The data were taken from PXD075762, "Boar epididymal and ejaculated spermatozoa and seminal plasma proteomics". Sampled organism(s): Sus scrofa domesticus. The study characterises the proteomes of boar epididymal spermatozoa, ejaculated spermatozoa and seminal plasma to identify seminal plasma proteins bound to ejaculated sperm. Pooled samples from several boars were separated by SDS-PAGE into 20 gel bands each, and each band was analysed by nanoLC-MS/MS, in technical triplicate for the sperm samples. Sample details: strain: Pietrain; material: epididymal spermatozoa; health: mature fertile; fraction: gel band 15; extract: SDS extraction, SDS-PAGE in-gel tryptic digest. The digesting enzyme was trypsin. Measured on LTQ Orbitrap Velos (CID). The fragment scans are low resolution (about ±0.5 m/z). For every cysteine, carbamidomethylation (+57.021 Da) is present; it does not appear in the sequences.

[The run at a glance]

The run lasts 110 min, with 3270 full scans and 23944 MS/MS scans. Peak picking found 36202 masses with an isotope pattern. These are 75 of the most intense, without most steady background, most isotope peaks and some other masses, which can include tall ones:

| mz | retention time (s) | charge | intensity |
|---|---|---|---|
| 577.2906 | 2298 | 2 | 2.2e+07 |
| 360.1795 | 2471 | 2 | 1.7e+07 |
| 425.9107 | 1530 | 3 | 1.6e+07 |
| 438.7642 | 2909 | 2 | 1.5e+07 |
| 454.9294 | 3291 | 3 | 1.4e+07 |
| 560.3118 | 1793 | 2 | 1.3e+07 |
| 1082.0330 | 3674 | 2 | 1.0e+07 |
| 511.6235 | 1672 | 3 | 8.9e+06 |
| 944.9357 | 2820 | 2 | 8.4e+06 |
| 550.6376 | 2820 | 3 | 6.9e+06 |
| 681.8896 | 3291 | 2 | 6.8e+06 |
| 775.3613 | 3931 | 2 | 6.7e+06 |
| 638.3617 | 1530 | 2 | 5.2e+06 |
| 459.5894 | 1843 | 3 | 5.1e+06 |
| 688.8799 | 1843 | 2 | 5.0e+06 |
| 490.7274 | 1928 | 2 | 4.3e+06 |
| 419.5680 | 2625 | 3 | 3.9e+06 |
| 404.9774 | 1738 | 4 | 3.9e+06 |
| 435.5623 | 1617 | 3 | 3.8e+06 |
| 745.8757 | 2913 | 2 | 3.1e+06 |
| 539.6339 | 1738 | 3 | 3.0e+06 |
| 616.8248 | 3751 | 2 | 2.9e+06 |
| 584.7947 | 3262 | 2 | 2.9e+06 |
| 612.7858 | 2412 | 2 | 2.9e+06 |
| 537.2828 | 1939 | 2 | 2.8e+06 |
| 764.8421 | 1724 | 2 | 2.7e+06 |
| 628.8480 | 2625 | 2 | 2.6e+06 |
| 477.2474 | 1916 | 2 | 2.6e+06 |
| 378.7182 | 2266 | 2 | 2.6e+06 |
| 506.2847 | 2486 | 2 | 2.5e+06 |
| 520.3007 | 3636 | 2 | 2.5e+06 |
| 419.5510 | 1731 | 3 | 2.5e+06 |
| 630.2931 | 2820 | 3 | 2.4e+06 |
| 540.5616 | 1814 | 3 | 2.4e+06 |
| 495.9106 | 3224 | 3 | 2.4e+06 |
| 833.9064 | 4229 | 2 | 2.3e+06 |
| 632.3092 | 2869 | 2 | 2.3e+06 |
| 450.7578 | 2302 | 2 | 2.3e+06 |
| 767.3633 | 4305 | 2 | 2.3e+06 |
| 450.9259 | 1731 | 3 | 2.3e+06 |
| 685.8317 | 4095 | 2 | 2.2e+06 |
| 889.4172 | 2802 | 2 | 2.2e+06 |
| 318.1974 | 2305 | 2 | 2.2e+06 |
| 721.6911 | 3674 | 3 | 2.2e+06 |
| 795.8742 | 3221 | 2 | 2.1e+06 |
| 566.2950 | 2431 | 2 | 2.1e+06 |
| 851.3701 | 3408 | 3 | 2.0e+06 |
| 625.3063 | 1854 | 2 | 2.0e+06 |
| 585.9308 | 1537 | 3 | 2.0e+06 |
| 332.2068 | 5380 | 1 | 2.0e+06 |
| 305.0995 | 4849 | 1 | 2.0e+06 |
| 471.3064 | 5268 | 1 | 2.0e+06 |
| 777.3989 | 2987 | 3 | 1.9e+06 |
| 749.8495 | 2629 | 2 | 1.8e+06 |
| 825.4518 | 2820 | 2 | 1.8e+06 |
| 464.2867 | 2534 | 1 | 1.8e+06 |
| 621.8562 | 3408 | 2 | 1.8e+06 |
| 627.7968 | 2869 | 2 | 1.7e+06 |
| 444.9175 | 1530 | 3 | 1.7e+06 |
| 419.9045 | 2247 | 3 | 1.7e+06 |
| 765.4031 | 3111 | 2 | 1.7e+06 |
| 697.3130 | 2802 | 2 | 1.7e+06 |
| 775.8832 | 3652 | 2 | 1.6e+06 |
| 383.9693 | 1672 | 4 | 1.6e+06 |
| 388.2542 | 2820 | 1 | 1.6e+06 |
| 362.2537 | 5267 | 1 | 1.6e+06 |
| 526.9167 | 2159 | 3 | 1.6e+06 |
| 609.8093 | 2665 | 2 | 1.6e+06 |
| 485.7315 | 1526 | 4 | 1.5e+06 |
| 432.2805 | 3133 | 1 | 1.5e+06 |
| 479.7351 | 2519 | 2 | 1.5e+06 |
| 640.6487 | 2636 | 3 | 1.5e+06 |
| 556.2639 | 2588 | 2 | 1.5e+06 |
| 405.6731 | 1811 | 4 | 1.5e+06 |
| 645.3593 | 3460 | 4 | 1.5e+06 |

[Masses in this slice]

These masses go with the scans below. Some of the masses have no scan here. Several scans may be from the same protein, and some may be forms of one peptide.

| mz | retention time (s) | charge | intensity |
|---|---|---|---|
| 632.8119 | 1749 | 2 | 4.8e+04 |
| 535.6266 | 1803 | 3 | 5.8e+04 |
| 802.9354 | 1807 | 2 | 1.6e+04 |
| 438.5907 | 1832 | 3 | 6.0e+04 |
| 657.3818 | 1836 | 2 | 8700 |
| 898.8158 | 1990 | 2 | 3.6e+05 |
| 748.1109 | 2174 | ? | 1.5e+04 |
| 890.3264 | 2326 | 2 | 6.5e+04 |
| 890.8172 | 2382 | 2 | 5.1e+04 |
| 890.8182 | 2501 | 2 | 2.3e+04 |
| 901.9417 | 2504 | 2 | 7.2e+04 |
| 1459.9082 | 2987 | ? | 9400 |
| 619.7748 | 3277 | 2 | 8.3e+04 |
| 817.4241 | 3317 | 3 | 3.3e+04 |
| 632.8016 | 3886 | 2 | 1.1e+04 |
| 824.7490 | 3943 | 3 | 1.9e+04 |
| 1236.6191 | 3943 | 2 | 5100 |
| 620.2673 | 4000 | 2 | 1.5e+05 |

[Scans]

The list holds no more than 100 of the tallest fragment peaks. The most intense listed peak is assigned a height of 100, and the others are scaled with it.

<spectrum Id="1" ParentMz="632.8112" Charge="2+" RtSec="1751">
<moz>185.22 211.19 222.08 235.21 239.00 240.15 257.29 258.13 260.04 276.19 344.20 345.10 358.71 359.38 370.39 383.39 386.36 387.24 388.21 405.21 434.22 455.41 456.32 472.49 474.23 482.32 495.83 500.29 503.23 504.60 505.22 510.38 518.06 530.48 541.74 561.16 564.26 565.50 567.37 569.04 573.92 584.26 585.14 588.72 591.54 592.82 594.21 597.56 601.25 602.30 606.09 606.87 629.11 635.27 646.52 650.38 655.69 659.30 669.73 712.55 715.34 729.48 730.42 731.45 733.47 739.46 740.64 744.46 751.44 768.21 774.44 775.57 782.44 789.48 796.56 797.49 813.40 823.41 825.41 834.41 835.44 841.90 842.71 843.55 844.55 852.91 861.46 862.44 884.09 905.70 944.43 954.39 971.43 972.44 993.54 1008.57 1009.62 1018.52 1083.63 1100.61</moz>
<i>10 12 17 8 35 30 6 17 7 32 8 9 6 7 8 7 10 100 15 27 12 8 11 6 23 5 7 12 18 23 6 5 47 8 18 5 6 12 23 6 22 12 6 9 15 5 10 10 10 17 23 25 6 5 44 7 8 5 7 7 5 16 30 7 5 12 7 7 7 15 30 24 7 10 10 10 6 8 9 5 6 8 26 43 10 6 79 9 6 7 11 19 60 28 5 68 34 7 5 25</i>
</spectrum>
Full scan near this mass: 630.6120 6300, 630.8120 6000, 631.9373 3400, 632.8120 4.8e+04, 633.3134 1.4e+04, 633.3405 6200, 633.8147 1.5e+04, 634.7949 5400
Fragment assignments: y(2) = 276.19; y(3) = 405.21; y(5) = 646.52; y(6) = 774.44; y(7) = 861.46; y(8) = 1008.57; b(2) = 257.29; y(2)-H2O = 258.13; y(4)-H2O = 500.29; b(4)-NH3 = 474.23; b(5)-H2O = 601.25; b(5)-NH3 = 602.30; b(6)-NH3 = 730.42; b(8)-H2O = 971.43; b(9)-H2O = 1100.61; b(3)-NH3 or y(3)-H2O = 387.24; b(6)-NH3 M+1 = 731.45; y(7) M+1 = 862.44; y(8) M+1 = 1009.62
ID: QQFSQQLEEK - firm, 99%
Protein: Testis expressed 51 (A0A8D1Y677)

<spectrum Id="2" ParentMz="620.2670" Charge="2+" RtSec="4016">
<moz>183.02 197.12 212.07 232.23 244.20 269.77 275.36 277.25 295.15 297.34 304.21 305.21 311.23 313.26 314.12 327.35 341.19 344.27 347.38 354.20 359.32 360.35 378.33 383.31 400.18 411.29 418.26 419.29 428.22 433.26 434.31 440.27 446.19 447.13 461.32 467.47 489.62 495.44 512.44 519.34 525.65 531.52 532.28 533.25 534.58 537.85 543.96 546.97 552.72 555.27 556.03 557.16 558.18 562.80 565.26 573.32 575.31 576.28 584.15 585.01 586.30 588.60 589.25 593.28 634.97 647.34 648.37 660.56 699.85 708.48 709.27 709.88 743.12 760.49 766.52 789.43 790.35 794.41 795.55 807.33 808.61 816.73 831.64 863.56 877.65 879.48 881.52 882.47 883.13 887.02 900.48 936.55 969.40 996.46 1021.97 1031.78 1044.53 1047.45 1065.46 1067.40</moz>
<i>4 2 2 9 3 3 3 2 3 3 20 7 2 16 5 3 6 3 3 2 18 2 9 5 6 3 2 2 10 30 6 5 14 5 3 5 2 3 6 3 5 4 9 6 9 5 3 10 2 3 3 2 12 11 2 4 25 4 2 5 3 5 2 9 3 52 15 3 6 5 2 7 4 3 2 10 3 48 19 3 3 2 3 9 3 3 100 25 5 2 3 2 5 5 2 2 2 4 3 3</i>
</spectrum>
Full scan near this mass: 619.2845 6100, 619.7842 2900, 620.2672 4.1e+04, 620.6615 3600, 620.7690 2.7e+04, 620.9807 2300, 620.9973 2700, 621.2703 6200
Fragment assignments: y(2) = 304.21; y(3) = 433.26; y(4) = 532.28; y(5) = 647.34; y(6) = 794.41; y(7) = 881.52; y(8)++ = 534.58; y(9)++ = 562.80; b(3) = 359.32; b(4) = 446.19; b(5) = 593.28; b(7) = 807.33; b(9) = 1065.46; b(3)-H2O = 341.19; b(4)-H2O = 428.22; b(5)-H2O = 575.31; b(7)-H2O = 789.43; b(9)-H2O = 1047.45; a(4) = 418.26; b(3) M+1 = 360.35; y(3) M+1 = 434.31; b(4) M+1 = 447.13; y(5) M+1 = 648.37; y(6) M+1 = 795.55; y(7) M+1 = 882.47
ID: N[Deamidated]GWSFDVEER - firm, 99%
Protein: NADH dehydrogenase [ubiquinone] iron-sulfur protein 4, mitochondrial (G8IFA6)

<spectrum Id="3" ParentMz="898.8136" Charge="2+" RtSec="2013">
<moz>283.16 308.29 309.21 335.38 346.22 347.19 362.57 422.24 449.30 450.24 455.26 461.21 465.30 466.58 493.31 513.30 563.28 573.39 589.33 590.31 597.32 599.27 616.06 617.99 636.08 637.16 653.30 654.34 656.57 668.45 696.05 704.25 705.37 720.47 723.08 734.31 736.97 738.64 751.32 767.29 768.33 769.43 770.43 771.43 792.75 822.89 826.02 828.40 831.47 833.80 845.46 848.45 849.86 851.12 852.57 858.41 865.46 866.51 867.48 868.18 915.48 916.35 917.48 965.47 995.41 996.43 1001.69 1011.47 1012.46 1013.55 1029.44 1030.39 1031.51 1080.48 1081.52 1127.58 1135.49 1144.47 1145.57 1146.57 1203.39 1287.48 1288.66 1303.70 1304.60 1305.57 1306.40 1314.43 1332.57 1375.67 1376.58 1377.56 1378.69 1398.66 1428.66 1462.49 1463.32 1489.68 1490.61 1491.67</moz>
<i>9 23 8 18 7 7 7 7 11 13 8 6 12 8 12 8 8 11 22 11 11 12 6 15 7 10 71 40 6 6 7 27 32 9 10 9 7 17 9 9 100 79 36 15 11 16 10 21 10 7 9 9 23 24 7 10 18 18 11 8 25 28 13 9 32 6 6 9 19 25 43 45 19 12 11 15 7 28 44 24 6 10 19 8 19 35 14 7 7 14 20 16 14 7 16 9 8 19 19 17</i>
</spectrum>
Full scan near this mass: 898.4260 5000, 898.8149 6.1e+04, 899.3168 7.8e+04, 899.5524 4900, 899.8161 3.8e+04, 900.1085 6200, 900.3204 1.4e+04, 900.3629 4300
Fragment assignments: y(2) = 335.38; y(3) = 450.24; y(4) = 597.32; y(5) = 654.34; y(7) = 915.48; y(8) = 1029.44; y(9) = 1144.47; y(10) = 1304.60; y(11) = 1375.67; y(12) = 1489.68; b(2) = 308.29; b(3) = 422.24; b(4) = 493.31; b(5) = 653.30; b(12) = 1462.49; y(10)-NH3 = 1287.48; a(4) = 465.30; b(6)-NH3 or y(6)-NH3 = 751.32; y(6) or b(6) = 768.33; b(8)-H2O or y(8)-H2O = 1011.47; y(8)-NH3 or b(8)-NH3 = 1012.46; b(12) M+1 = 1463.32; y(12) M+1 = 1490.61
ID: FCNACDNFNGM[Oxidation]N[Deamidated]CR - fair, 80%; else FCNACDNFN[Deamidated]GM[Oxidation]NCR - speculative, 10%
The fragments leave the site open.
Protein: Uncharacterized protein (A0A8D0ZI96)

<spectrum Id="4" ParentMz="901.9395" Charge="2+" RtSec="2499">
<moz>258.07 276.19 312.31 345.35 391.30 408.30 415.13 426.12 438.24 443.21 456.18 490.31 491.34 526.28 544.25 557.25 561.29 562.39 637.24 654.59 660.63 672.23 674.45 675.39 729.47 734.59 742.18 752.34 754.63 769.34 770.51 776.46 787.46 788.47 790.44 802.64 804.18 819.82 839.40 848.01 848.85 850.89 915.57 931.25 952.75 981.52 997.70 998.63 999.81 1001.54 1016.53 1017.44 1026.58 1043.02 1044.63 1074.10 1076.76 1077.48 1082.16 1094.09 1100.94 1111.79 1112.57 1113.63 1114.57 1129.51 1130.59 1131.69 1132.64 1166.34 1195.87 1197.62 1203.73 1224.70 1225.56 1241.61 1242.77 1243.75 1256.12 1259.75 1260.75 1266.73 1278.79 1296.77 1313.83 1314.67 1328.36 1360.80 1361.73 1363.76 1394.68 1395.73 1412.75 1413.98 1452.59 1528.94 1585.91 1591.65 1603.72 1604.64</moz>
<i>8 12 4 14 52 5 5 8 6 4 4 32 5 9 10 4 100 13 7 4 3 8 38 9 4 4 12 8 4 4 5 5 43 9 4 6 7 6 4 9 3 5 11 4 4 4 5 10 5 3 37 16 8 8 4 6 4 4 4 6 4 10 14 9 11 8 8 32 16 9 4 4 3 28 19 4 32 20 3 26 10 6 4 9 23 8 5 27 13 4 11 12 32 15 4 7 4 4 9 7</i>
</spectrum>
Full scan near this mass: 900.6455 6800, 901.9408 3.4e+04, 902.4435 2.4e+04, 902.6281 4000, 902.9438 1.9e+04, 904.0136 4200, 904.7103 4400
Fragment assignments: y(2) = 276.19; y(3) = 391.30; y(4) = 490.31; y(5) = 561.29; y(6) = 674.45; y(8) = 915.57; y(10) = 1131.69; y(11) = 1259.75; y(12) = 1360.80; y(14)++ = 802.64; b(4) = 443.21; b(5) = 544.25; b(10) = 1129.51; b(11) = 1242.77; b(12) = 1313.83; b(13) = 1412.75; y(10)-NH3 = 1114.57; y(14)-H2O = 1585.91; b(5)-H2O = 526.28; b(7)-H2O = 769.34; b(10)-NH3 = 1112.57; b(11)-H2O = 1224.70; b(12)-NH3 = 1296.77; b(13)-NH3 = 1395.73; b(7) or y(7) = 787.46; y(9)-H2O or b(9)-H2O = 998.63; b(9) or y(9) = 1016.53; y(4) M+1 = 491.34; y(5) M+1 = 562.39; y(6) M+1 = 675.39; y(10) M+1 = 1132.64; b(11)-H2O M+1 = 1225.56; b(11) M+1 = 1243.75; y(11) M+1 = 1260.75; b(12) M+1 = 1314.67; y(12) M+1 = 1361.73
ID: AQDQTQDTQLIAVDEK - firm, 99%
Protein: NADH dehydrogenase [ubiquinone] iron-sulfur protein 4, mitochondrial (G8IFA6)

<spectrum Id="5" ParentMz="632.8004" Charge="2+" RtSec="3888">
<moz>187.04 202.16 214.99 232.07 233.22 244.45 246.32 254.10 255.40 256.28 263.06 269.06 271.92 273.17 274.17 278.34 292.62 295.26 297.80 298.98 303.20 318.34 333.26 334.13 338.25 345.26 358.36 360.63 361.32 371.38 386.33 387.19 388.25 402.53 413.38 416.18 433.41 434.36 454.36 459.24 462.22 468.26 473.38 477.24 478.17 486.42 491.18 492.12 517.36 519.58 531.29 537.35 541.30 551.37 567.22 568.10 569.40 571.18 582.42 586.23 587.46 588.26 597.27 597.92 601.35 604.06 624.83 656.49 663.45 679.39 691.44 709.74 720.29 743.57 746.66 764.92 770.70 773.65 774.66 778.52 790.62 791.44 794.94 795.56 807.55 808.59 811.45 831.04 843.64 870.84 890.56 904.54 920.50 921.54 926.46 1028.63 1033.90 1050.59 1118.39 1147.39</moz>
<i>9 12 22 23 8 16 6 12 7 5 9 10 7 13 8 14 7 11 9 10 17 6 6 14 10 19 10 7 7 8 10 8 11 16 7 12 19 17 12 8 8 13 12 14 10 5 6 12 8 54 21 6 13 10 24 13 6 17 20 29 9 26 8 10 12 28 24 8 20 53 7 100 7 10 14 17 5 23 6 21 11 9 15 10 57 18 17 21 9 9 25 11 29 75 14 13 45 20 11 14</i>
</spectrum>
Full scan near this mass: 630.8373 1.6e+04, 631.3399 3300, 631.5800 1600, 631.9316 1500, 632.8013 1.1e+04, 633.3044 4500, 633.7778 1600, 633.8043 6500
Fragment assignments: y(2) = 333.26; y(3) = 519.58; y(4) = 679.39; y(5) = 807.55; y(6) = 920.50; y(7) = 1033.90; y(7)++ = 517.36; b(2) = 232.07; b(3) = 345.26; b(5) = 586.23; b(8) = 1118.39; b(5)-NH3 = 569.40; y(5) M+1 = 808.59
ID: ACIIQCWWK - firm, 99%
Protein: IQ motif containing F5 (LOC100620512, A0A4X1SEM2)

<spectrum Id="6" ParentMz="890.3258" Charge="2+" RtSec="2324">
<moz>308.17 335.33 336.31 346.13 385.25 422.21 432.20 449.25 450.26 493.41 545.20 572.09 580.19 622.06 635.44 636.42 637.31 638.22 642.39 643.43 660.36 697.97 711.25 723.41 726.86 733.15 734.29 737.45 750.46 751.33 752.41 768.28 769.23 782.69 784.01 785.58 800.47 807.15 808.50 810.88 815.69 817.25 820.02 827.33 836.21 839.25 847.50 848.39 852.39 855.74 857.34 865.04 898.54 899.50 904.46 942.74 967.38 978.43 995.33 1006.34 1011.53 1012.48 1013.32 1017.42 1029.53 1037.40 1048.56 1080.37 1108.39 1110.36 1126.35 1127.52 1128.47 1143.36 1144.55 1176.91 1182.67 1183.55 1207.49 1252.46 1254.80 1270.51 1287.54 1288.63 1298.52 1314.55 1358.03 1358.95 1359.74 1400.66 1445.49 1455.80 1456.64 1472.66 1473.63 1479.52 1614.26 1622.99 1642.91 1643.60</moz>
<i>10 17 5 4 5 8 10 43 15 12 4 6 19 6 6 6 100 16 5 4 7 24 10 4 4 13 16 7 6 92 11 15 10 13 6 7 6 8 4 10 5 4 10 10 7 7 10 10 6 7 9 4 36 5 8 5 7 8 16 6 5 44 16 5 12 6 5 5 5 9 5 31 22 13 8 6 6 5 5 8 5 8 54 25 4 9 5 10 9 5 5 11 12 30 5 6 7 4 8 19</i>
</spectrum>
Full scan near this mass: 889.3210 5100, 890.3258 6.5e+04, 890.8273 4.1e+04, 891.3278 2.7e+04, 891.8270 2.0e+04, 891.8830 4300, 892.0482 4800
Fragment assignments: y(2) = 335.33; y(3) = 449.25; y(4) = 580.19; y(5) = 637.31; y(6) = 751.33; y(7) = 898.54; y(8) = 1012.48; y(9) = 1127.52; y(10) = 1287.54; y(12) = 1472.66; b(2) = 308.17; b(3) = 422.21; b(4) = 493.41; b(6) = 768.28; b(8) = 1029.53; b(9) = 1143.36; b(12) = 1445.49; y(3)-NH3 = 432.20; y(6)-NH3 = 734.29; y(10)-NH3 = 1270.51; b(8)-H2O = 1011.53; b(9)-NH3 = 1126.35; b(11)-NH3 = 1314.55; y(3) M+1 = 450.26; y(5) M+1 = 638.22; y(6) M+1 = 752.41; y(7) M+1 = 899.50; y(8) M+1 = 1013.32; y(9) M+1 = 1128.47; b(9) M+1 = 1144.55; y(10) M+1 = 1288.63; y(12) M+1 = 1473.63
ID: FCNACDNFNGMNCR - firm, 99%
Protein: Uncharacterized protein (A0A8D0ZI96)

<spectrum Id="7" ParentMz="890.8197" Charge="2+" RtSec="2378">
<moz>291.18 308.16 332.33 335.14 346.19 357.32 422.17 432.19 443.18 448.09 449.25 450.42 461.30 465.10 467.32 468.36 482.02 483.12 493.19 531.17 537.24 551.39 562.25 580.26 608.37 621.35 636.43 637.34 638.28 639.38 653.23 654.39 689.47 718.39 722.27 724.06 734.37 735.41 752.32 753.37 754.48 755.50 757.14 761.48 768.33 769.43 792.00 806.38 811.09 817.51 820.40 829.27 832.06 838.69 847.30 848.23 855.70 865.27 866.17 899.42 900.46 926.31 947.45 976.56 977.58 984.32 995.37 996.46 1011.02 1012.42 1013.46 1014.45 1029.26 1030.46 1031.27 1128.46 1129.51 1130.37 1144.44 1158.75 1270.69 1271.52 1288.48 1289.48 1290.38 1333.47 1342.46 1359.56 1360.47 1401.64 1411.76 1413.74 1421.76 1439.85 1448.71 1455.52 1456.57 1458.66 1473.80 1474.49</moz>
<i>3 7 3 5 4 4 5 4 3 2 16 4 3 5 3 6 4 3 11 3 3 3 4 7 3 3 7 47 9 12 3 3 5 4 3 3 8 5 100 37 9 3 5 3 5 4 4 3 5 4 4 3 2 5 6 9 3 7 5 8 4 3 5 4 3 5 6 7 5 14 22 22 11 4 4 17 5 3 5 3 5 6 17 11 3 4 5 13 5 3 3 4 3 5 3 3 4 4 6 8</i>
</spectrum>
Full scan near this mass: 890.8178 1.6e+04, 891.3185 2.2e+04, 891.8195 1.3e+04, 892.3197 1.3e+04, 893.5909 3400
Against scan 6, the neutral mass is about 0.99 Da heavier. Shared peaks include scan 6's b(3), b(4), b(6), b(8), y(2), y(3), y(4) and y(5).
Fragment assignments: y(2) = 335.14; y(3) = 449.25; y(4) = 580.26; y(5) = 637.34; y(6) = 752.32; y(7) = 899.42; y(8) = 1013.46; y(9) = 1128.46; y(10) = 1288.48; y(11) = 1359.56; b(2) = 308.16; b(3) = 422.17; b(4) = 493.19; b(5) = 653.23; b(6) = 768.33; b(8) = 1029.26; b(9) = 1144.44; y(3)-NH3 = 432.19; y(4)-H2O = 562.25; y(6)-H2O = 734.37; y(8)-NH3 = 996.46; y(10)-NH3 = 1271.52; y(11)-NH3 = 1342.46; y(12)-H2O = 1455.52; y(12)-NH3 = 1456.57; b(7)-NH3 = 865.27; b(8)-NH3 = 1012.42; y(5) M+1 = 638.28; y(6)-H2O M+1 = 735.41; y(6) M+1 = 753.37; b(7)-NH3 M+1 = 866.17; y(7) M+1 = 900.46; y(9) M+1 = 1129.51; y(10) M+1 = 1289.48; y(11) M+1 = 1360.47
ID: FCNACDNFN[Deamidated]GMNCR - firm, 99%
Protein: Uncharacterized protein (A0A8D0ZI96)

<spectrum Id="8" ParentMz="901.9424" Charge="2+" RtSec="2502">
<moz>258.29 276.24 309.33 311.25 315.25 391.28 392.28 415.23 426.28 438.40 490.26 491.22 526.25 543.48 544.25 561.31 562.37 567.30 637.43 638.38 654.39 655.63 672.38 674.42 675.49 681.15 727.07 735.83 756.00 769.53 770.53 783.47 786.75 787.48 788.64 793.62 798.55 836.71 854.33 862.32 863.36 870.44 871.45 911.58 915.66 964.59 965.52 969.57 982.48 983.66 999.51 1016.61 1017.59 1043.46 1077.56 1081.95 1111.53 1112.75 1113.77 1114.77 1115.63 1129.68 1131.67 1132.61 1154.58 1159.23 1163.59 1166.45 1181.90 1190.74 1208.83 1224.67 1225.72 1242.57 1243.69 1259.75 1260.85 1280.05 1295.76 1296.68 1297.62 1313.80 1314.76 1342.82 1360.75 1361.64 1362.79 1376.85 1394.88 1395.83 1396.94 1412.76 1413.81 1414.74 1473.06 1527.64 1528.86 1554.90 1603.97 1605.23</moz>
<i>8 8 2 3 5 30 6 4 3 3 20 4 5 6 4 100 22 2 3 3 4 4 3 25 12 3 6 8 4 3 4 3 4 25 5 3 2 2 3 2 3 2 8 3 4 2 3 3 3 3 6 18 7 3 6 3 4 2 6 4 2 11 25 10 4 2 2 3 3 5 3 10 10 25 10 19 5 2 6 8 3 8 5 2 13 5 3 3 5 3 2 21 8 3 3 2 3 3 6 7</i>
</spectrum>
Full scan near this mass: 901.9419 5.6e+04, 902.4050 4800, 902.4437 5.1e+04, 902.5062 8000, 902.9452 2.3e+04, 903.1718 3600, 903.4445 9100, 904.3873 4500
Same precursor as scan 4 and at about the same time. Shared peaks include that scan's y(3), y(4), y(5), y(6), y(8), y(10), y(11) and y(12).
Fragment assignments: y(2) = 276.24; y(3) = 391.28; y(4) = 490.26; y(5) = 561.31; y(6) = 674.42; y(8) = 915.66; y(9) = 1016.61; y(10) = 1131.67; y(11) = 1259.75; y(12) = 1360.75; b(3) = 315.25; b(6) = 672.38; b(10) = 1129.68; b(11) = 1242.57; b(12) = 1313.80; b(13) = 1412.76; y(2)-H2O = 258.29; y(7)-H2O = 769.53; y(12)-H2O = 1342.82; b(4)-NH3 = 426.28; b(5)-H2O = 526.25; b(6)-H2O = 654.39; b(8)-H2O = 870.44; b(8)-NH3 = 871.45; b(10)-H2O = 1111.53; b(11)-H2O = 1224.67; b(11)-NH3 = 1225.72; b(12)-H2O = 1295.76; b(12)-NH3 = 1296.68; a(4) = 415.23; y(7) or b(7) = 787.48; y(3) M+1 = 392.28; y(4) M+1 = 491.22; y(5) M+1 = 562.37; y(6) M+1 = 675.49; y(9) M+1 = 1017.59; y(10) M+1 = 1132.61; b(11) M+1 = 1243.69; y(11) M+1 = 1260.85; b(12)-NH3 M+1 = 1297.62; b(12) M+1 = 1314.76; y(12) M+1 = 1361.64; b(13) M+1 = 1413.81
ID: AQDQTQDTQLIAVDEK - firm, 99%
Protein: NADH dehydrogenase [ubiquinone] iron-sulfur protein 4, mitochondrial (G8IFA6)

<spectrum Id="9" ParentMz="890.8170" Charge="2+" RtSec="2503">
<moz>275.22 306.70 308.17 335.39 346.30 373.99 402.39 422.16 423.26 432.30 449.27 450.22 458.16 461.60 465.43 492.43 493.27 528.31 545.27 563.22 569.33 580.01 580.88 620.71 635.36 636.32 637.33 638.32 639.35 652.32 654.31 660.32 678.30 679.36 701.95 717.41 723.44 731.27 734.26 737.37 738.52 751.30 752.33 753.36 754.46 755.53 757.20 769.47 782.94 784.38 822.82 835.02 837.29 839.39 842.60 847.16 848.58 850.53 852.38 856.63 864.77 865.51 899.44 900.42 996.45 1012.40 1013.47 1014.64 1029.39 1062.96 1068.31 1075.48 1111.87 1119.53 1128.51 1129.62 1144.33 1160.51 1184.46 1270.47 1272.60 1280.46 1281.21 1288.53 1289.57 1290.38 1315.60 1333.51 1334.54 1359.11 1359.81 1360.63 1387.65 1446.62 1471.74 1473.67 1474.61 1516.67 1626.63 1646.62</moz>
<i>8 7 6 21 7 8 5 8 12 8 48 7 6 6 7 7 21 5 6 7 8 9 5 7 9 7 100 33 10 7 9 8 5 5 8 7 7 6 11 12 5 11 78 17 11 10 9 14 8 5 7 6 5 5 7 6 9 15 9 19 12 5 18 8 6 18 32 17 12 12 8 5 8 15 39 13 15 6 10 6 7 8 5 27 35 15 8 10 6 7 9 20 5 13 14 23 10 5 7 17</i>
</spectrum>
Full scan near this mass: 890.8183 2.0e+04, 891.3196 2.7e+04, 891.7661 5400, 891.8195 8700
The same precursor as scan 7, but 2 min later. The peaks in common include that scan's b(9), y(3), y(5), y(6), y(7), y(8), y(9) and y(10).
Fragment assignments: y(3) = 449.27; y(5) = 637.33; y(6) = 752.33; y(7) = 899.44; y(8) = 1013.47; y(9) = 1128.51; y(10) = 1288.53; y(12) = 1473.67; y(12)++ = 737.37; b(2) = 308.17; b(3) = 422.16; b(4) = 493.27; b(8) = 1029.39; b(9) = 1144.33; b(12) = 1446.62; y(3)-NH3 = 432.30; y(4)-NH3 = 563.22; y(6)-H2O = 734.26; y(8)-NH3 = 996.45; y(10)-H2O = 1270.47; b(5)-H2O = 635.36; b(6)-NH3 = 751.30; b(8)-NH3 = 1012.40; b(10)-NH3 = 1184.46; y(5) M+1 = 638.32; y(6) M+1 = 753.36; y(7) M+1 = 900.42; y(8) M+1 = 1014.64; y(9) M+1 = 1129.62; y(12) M+1 = 1474.61
ID: FCNACDNFN[Deamidated]GMNCR - firm, 98%
Protein: Uncharacterized protein (A0A8D0ZI96)

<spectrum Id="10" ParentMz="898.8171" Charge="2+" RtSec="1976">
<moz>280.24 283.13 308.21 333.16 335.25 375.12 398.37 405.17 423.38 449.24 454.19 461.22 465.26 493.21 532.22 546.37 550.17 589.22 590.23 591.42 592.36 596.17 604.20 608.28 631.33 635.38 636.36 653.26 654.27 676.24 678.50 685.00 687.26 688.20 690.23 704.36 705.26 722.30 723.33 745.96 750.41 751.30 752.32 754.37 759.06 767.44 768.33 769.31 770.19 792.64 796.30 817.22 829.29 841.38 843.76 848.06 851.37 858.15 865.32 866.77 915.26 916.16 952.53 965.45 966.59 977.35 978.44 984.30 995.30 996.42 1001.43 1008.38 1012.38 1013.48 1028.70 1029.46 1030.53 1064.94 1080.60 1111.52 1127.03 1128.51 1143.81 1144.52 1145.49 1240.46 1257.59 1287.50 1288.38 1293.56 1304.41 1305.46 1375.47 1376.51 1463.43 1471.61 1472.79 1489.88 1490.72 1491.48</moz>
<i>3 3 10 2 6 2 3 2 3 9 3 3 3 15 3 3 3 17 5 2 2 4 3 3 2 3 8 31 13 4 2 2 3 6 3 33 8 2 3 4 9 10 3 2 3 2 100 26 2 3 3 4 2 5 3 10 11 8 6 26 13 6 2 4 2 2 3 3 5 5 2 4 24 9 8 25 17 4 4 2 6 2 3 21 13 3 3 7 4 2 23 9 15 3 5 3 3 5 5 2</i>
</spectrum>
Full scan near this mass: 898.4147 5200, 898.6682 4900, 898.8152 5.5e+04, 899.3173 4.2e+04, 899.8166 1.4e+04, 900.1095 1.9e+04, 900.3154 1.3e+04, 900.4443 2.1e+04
Compared with scan 7, the neutral mass is about 15.99 Da heavier. The peaks in common include that scan's b(2), b(4), y(2) and y(3). Shifted by that mass: that scan's y(7) to 915.26, y(8) to 1029.46, y(10) to 1304.41, y(11) to 1375.47.
Fragment assignments: y(2) = 335.25; y(3) = 449.24; y(7) = 915.26; y(8) = 1029.46; y(10) = 1304.41; y(11) = 1375.47; b(2) = 308.21; b(4) = 493.21; y(10)-NH3 = 1287.50; y(12)-H2O = 1471.61; b(3)-NH3 = 405.17; b(7)-NH3 = 865.32; a(2) = 280.24; a(4) = 465.26; a(8) = 1001.43; y(5) or b(5) = 653.26; y(6)-H2O or b(6)-H2O = 750.41; b(6)-NH3 or y(6)-NH3 = 751.30; y(6) or b(6) = 768.33; b(8)-NH3 or y(8)-NH3 = 1012.38; y(9) or b(9) = 1144.52; y(7) M+1 = 916.16; y(8) M+1 = 1030.53; y(10)-NH3 M+1 = 1288.38; y(10) M+1 = 1305.46; y(11) M+1 = 1376.51
ID: FCNACDNFN[Deamidated]GM[Oxidation]NCR - tentative, 60%
Protein: Uncharacterized protein (A0A8D0ZI96), if the peptide is right

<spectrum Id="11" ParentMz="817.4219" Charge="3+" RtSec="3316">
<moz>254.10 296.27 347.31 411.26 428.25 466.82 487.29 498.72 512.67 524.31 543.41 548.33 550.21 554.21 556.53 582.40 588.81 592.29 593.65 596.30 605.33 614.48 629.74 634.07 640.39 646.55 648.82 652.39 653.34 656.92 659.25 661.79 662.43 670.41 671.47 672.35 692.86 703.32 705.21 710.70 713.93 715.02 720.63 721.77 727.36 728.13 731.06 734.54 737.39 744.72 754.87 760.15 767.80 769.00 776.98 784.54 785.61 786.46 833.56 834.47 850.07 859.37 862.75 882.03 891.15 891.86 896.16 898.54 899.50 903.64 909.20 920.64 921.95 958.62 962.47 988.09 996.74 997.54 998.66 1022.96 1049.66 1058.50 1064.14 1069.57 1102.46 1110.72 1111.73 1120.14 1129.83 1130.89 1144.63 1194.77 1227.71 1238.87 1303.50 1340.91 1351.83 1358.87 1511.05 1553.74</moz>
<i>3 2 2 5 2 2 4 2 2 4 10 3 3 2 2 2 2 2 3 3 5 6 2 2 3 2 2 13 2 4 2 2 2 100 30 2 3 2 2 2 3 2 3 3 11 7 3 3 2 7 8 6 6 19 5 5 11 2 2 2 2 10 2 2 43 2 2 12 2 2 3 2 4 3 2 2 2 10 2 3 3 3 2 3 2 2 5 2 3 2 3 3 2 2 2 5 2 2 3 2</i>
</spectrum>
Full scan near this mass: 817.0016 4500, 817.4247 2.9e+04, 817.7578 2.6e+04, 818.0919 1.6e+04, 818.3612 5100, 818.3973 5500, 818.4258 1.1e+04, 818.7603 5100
Fragment assignments: y(6) = 670.41; y(7) = 785.61; y(8) = 898.54; y(9) = 997.54; y(12) = 1351.83; y(16)++ = 909.20; b(6) = 487.29; b(12)++ = 614.48; b(15)++ = 776.98; b(17)++ = 891.15; b(19)++ = 988.09; b(22)+++ = 769.00; y(6)-H2O = 652.39; b(14)++ or y(20)+++ = 727.36; y(6)-H2O M+1 = 653.34; y(6) M+1 = 671.47; y(7) M+1 = 786.46; y(8) M+1 = 899.50; y(9) M+1 = 998.66
ID: [Acetyl]-ASASGAM[Oxidation]AKHEQILVLDPPTDLK - firm, 99%
Protein: Vesicle-associated membrane protein-associated protein A (VAPA, A0A5G2RB73)

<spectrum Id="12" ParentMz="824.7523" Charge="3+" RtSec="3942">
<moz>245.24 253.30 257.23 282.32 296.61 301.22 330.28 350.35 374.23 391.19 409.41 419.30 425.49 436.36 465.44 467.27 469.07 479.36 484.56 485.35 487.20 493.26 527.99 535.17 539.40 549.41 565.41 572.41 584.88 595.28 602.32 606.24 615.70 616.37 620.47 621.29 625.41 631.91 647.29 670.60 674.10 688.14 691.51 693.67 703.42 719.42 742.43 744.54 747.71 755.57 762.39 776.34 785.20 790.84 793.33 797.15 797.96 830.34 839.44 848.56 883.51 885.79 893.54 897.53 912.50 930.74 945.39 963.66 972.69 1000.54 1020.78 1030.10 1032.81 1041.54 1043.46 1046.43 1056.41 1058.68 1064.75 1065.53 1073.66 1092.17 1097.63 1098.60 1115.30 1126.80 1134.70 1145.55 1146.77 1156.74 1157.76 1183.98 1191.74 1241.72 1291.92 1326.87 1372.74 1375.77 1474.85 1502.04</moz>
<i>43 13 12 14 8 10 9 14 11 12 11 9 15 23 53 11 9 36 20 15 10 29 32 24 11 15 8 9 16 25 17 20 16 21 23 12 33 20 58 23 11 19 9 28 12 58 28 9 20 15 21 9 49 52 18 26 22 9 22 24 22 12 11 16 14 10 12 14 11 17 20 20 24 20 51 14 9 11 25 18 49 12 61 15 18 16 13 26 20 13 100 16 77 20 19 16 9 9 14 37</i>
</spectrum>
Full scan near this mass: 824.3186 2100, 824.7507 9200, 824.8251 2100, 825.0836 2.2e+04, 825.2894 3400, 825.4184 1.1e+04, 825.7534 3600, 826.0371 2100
Fragment assignments: y(3) = 301.22; y(5) = 487.20; y(9) = 963.66; y(10)++ = 539.40; y(11) = 1191.74; y(12)++ = 631.91; y(13) = 1375.77; y(20)++ = 1073.66; b(11) = 1097.63; b(15)++ = 755.57; b(16)++ = 790.84; b(20)++ = 1043.46; b(22)++ = 1115.30; b(11) M+1 = 1098.60
ID: AALAELEEQAALANNANYQVSGPK - good, 90%
Protein: A-kinase anchoring protein 4 (AKAP4, A0A286ZWH7)

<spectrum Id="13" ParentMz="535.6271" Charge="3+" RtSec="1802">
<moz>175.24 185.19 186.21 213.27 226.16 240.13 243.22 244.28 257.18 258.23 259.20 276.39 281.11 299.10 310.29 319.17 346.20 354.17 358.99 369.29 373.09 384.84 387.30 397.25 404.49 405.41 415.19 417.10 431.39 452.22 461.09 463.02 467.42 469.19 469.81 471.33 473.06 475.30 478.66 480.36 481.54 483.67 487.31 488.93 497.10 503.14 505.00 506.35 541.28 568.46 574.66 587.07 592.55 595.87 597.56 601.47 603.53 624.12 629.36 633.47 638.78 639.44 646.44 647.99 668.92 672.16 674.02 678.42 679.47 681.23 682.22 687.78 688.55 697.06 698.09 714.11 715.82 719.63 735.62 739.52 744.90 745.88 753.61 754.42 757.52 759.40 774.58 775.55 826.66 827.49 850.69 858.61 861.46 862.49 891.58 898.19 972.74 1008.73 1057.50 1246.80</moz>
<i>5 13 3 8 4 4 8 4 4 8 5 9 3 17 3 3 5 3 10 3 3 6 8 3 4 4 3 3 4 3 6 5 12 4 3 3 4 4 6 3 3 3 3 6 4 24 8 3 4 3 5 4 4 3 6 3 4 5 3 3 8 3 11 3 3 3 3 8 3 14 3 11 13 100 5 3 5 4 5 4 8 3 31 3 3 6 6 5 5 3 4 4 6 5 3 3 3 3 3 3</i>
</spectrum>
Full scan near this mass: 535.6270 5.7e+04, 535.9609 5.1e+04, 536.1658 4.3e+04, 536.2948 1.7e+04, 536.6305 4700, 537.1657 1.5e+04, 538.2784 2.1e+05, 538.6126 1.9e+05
Against scan 1, the neutral mass is about 340.25 Da heavier. Recurring here: that scan's y(2), y(5), y(6) and y(8). Shifted by that mass: scan 1's b(2) to 597.56 (b(5) here).
Fragment assignments: y(2) = 276.39; y(5) = 646.44; y(6) = 774.58; y(7)++ = 431.39; y(8) = 1008.73; y(8)++ = 505.00; y(11)++ = 697.06; y(12)++ = 753.61; b(2) = 213.27; b(5) = 597.56; y(3)-H2O = 387.30; a(2) = 185.19
ID: VLKQQFSQQLEEK - firm, 99%
Protein: Testis expressed 51 (A0A8D1Y677)

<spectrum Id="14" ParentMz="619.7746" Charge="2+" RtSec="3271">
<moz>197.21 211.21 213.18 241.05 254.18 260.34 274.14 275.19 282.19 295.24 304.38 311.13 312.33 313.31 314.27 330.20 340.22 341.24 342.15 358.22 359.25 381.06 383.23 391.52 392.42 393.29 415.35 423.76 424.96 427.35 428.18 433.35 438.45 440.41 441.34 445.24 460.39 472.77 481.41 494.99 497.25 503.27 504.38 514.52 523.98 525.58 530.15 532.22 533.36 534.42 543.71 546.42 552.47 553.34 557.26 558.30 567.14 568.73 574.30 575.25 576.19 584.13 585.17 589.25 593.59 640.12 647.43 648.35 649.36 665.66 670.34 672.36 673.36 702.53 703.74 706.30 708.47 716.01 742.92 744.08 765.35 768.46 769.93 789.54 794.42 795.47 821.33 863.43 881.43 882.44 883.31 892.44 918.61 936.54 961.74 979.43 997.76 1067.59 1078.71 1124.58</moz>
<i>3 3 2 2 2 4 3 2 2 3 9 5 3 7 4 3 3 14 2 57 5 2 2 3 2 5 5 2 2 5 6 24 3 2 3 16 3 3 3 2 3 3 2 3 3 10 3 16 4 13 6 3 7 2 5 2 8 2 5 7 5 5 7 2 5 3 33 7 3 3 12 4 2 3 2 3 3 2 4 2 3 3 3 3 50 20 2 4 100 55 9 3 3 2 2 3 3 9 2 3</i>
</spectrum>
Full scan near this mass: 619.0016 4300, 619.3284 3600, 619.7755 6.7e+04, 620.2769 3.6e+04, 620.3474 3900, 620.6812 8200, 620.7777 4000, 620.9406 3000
Against scan 2, the neutral mass is about 0.98 Da lighter. Recurring here: that scan's y(2), y(3), y(4), y(5), y(6), y(7) and y(8)++.
Fragment assignments: y(2) = 304.38; y(3) = 433.35; y(4) = 532.22; y(5) = 647.43; y(6) = 794.42; y(7) = 881.43; y(8) = 1067.59; y(8)++ = 534.42; y(9) = 1124.58; b(3) = 358.22; b(4) = 445.24; y(7)-H2O = 863.43; y(8)-H2O++ = 525.58; b(3)-H2O = 340.22; b(3)-NH3 = 341.24; b(4)-NH3 = 428.18; b(5)-H2O = 574.30; b(5)-NH3 = 575.25; a(3) = 330.20; b(3) M+1 = 359.25; y(4) M+1 = 533.36; y(5) M+1 = 648.35; y(6) M+1 = 795.47; y(7) M+1 = 882.44
ID: NGWSFDVEER - firm, 99%
Protein: NADH dehydrogenase [ubiquinone] iron-sulfur protein 4, mitochondrial (G8IFA6)

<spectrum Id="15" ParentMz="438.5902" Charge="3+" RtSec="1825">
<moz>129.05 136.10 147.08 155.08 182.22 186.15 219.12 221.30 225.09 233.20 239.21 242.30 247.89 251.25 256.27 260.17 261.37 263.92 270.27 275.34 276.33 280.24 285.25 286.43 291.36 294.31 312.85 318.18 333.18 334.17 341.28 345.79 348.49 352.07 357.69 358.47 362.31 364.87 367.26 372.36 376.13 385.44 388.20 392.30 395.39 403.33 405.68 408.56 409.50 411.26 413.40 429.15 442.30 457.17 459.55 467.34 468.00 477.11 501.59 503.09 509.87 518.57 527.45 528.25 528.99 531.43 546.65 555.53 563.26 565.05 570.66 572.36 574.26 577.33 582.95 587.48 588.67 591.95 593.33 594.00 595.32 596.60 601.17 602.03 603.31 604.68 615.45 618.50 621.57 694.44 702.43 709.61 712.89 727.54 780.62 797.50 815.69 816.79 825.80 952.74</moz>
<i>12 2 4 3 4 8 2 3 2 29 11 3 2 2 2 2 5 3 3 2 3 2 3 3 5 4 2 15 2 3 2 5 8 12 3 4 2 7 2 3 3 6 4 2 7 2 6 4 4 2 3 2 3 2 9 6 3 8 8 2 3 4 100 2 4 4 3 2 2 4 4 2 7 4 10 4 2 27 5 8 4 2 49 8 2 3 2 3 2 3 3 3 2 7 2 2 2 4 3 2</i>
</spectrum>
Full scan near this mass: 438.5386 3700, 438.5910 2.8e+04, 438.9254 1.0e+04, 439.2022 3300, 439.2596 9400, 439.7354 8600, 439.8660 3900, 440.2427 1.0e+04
Fragment assignments: y(1) = 147.08; y(3) = 388.20; y(4) = 459.55; y(5) = 587.48; y(6) = 702.43; y(8)+++ = 318.18; y(9)++ = 527.45; y(10)++ = 601.17; b(3) = 362.31; y(1)-H2O = 129.05; y(10)-H2O++ = 591.95; a(2) = 233.20; a(3) = 334.17; y(6)++ or y(9)+++ = 352.07
ID: LFTHIDQAIKK - firm, 99%
Protein: Testis expressed 51 (A0A8D1Y677)

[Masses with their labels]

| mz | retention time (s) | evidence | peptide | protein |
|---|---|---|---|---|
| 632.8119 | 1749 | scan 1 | QQFSQQLEEK | Testis expressed 51 (A0A8D1Y677) |
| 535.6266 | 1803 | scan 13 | VLKQQFSQQLEEK | Testis expressed 51 (A0A8D1Y677) |
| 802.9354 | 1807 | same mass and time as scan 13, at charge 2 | VLKQQFSQQLEEK | Testis expressed 51 (A0A8D1Y677) |
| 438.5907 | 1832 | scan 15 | LFTHIDQAIKK | Testis expressed 51 (A0A8D1Y677) |
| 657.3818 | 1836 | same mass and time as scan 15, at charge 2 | LFTHIDQAIKK | Testis expressed 51 (A0A8D1Y677) |
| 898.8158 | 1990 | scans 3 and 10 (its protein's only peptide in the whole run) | FCNACDNFNGM[Oxidation]N[Deamidated]CR (site uncertain) | Uncharacterized protein (A0A8D0ZI96) (rests on one peptide) |
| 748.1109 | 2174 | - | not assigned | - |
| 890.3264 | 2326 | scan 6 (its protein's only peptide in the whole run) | FCNACDNFNGMNCR | Uncharacterized protein (A0A8D0ZI96) (rests on one peptide) |
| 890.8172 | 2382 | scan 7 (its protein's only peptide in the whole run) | FCNACDNFN[Deamidated]GMNCR | Uncharacterized protein (A0A8D0ZI96) (rests on one peptide) |
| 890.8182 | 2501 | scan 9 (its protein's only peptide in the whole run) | FCNACDNFN[Deamidated]GMNCR | Uncharacterized protein (A0A8D0ZI96) (rests on one peptide) |
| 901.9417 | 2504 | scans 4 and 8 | AQDQTQDTQLIAVDEK | NADH dehydrogenase [ubiquinone] iron-sulfur protein 4, mitochondrial (G8IFA6) |
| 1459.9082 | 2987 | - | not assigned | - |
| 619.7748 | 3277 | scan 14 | NGWSFDVEER | NADH dehydrogenase [ubiquinone] iron-sulfur protein 4, mitochondrial (G8IFA6) |
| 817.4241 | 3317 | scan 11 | [Acetyl]-ASASGAM[Oxidation]AKHEQILVLDPPTDLK | VAPA |
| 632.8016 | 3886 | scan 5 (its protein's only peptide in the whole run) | ACIIQCWWK | IQ motif containing F5 (A0A4X1SEM2) (rests on one peptide) |
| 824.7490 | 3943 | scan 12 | AALAELEEQAALANNANYQVSGPK | AKAP4 |
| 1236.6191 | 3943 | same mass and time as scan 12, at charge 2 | AALAELEEQAALANNANYQVSGPK | AKAP4 |
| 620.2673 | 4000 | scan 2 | N[Deamidated]GWSFDVEER | NADH dehydrogenase [ubiquinone] iron-sulfur protein 4, mitochondrial (G8IFA6) |

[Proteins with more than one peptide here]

- Scans 1, 13 and 15: 3 peptides of Testis expressed 51 (A0A8D1Y677). These scans cover residues 78-88 and 102-114 of its 199 residues.
- Scans 2, 4, 8 and 14: 2 peptides of NADH dehydrogenase [ubiquinone] iron-sulfur protein 4, mitochondrial (G8IFA6). These scans cover residues 43-58 and 141-150 of its 175 residues.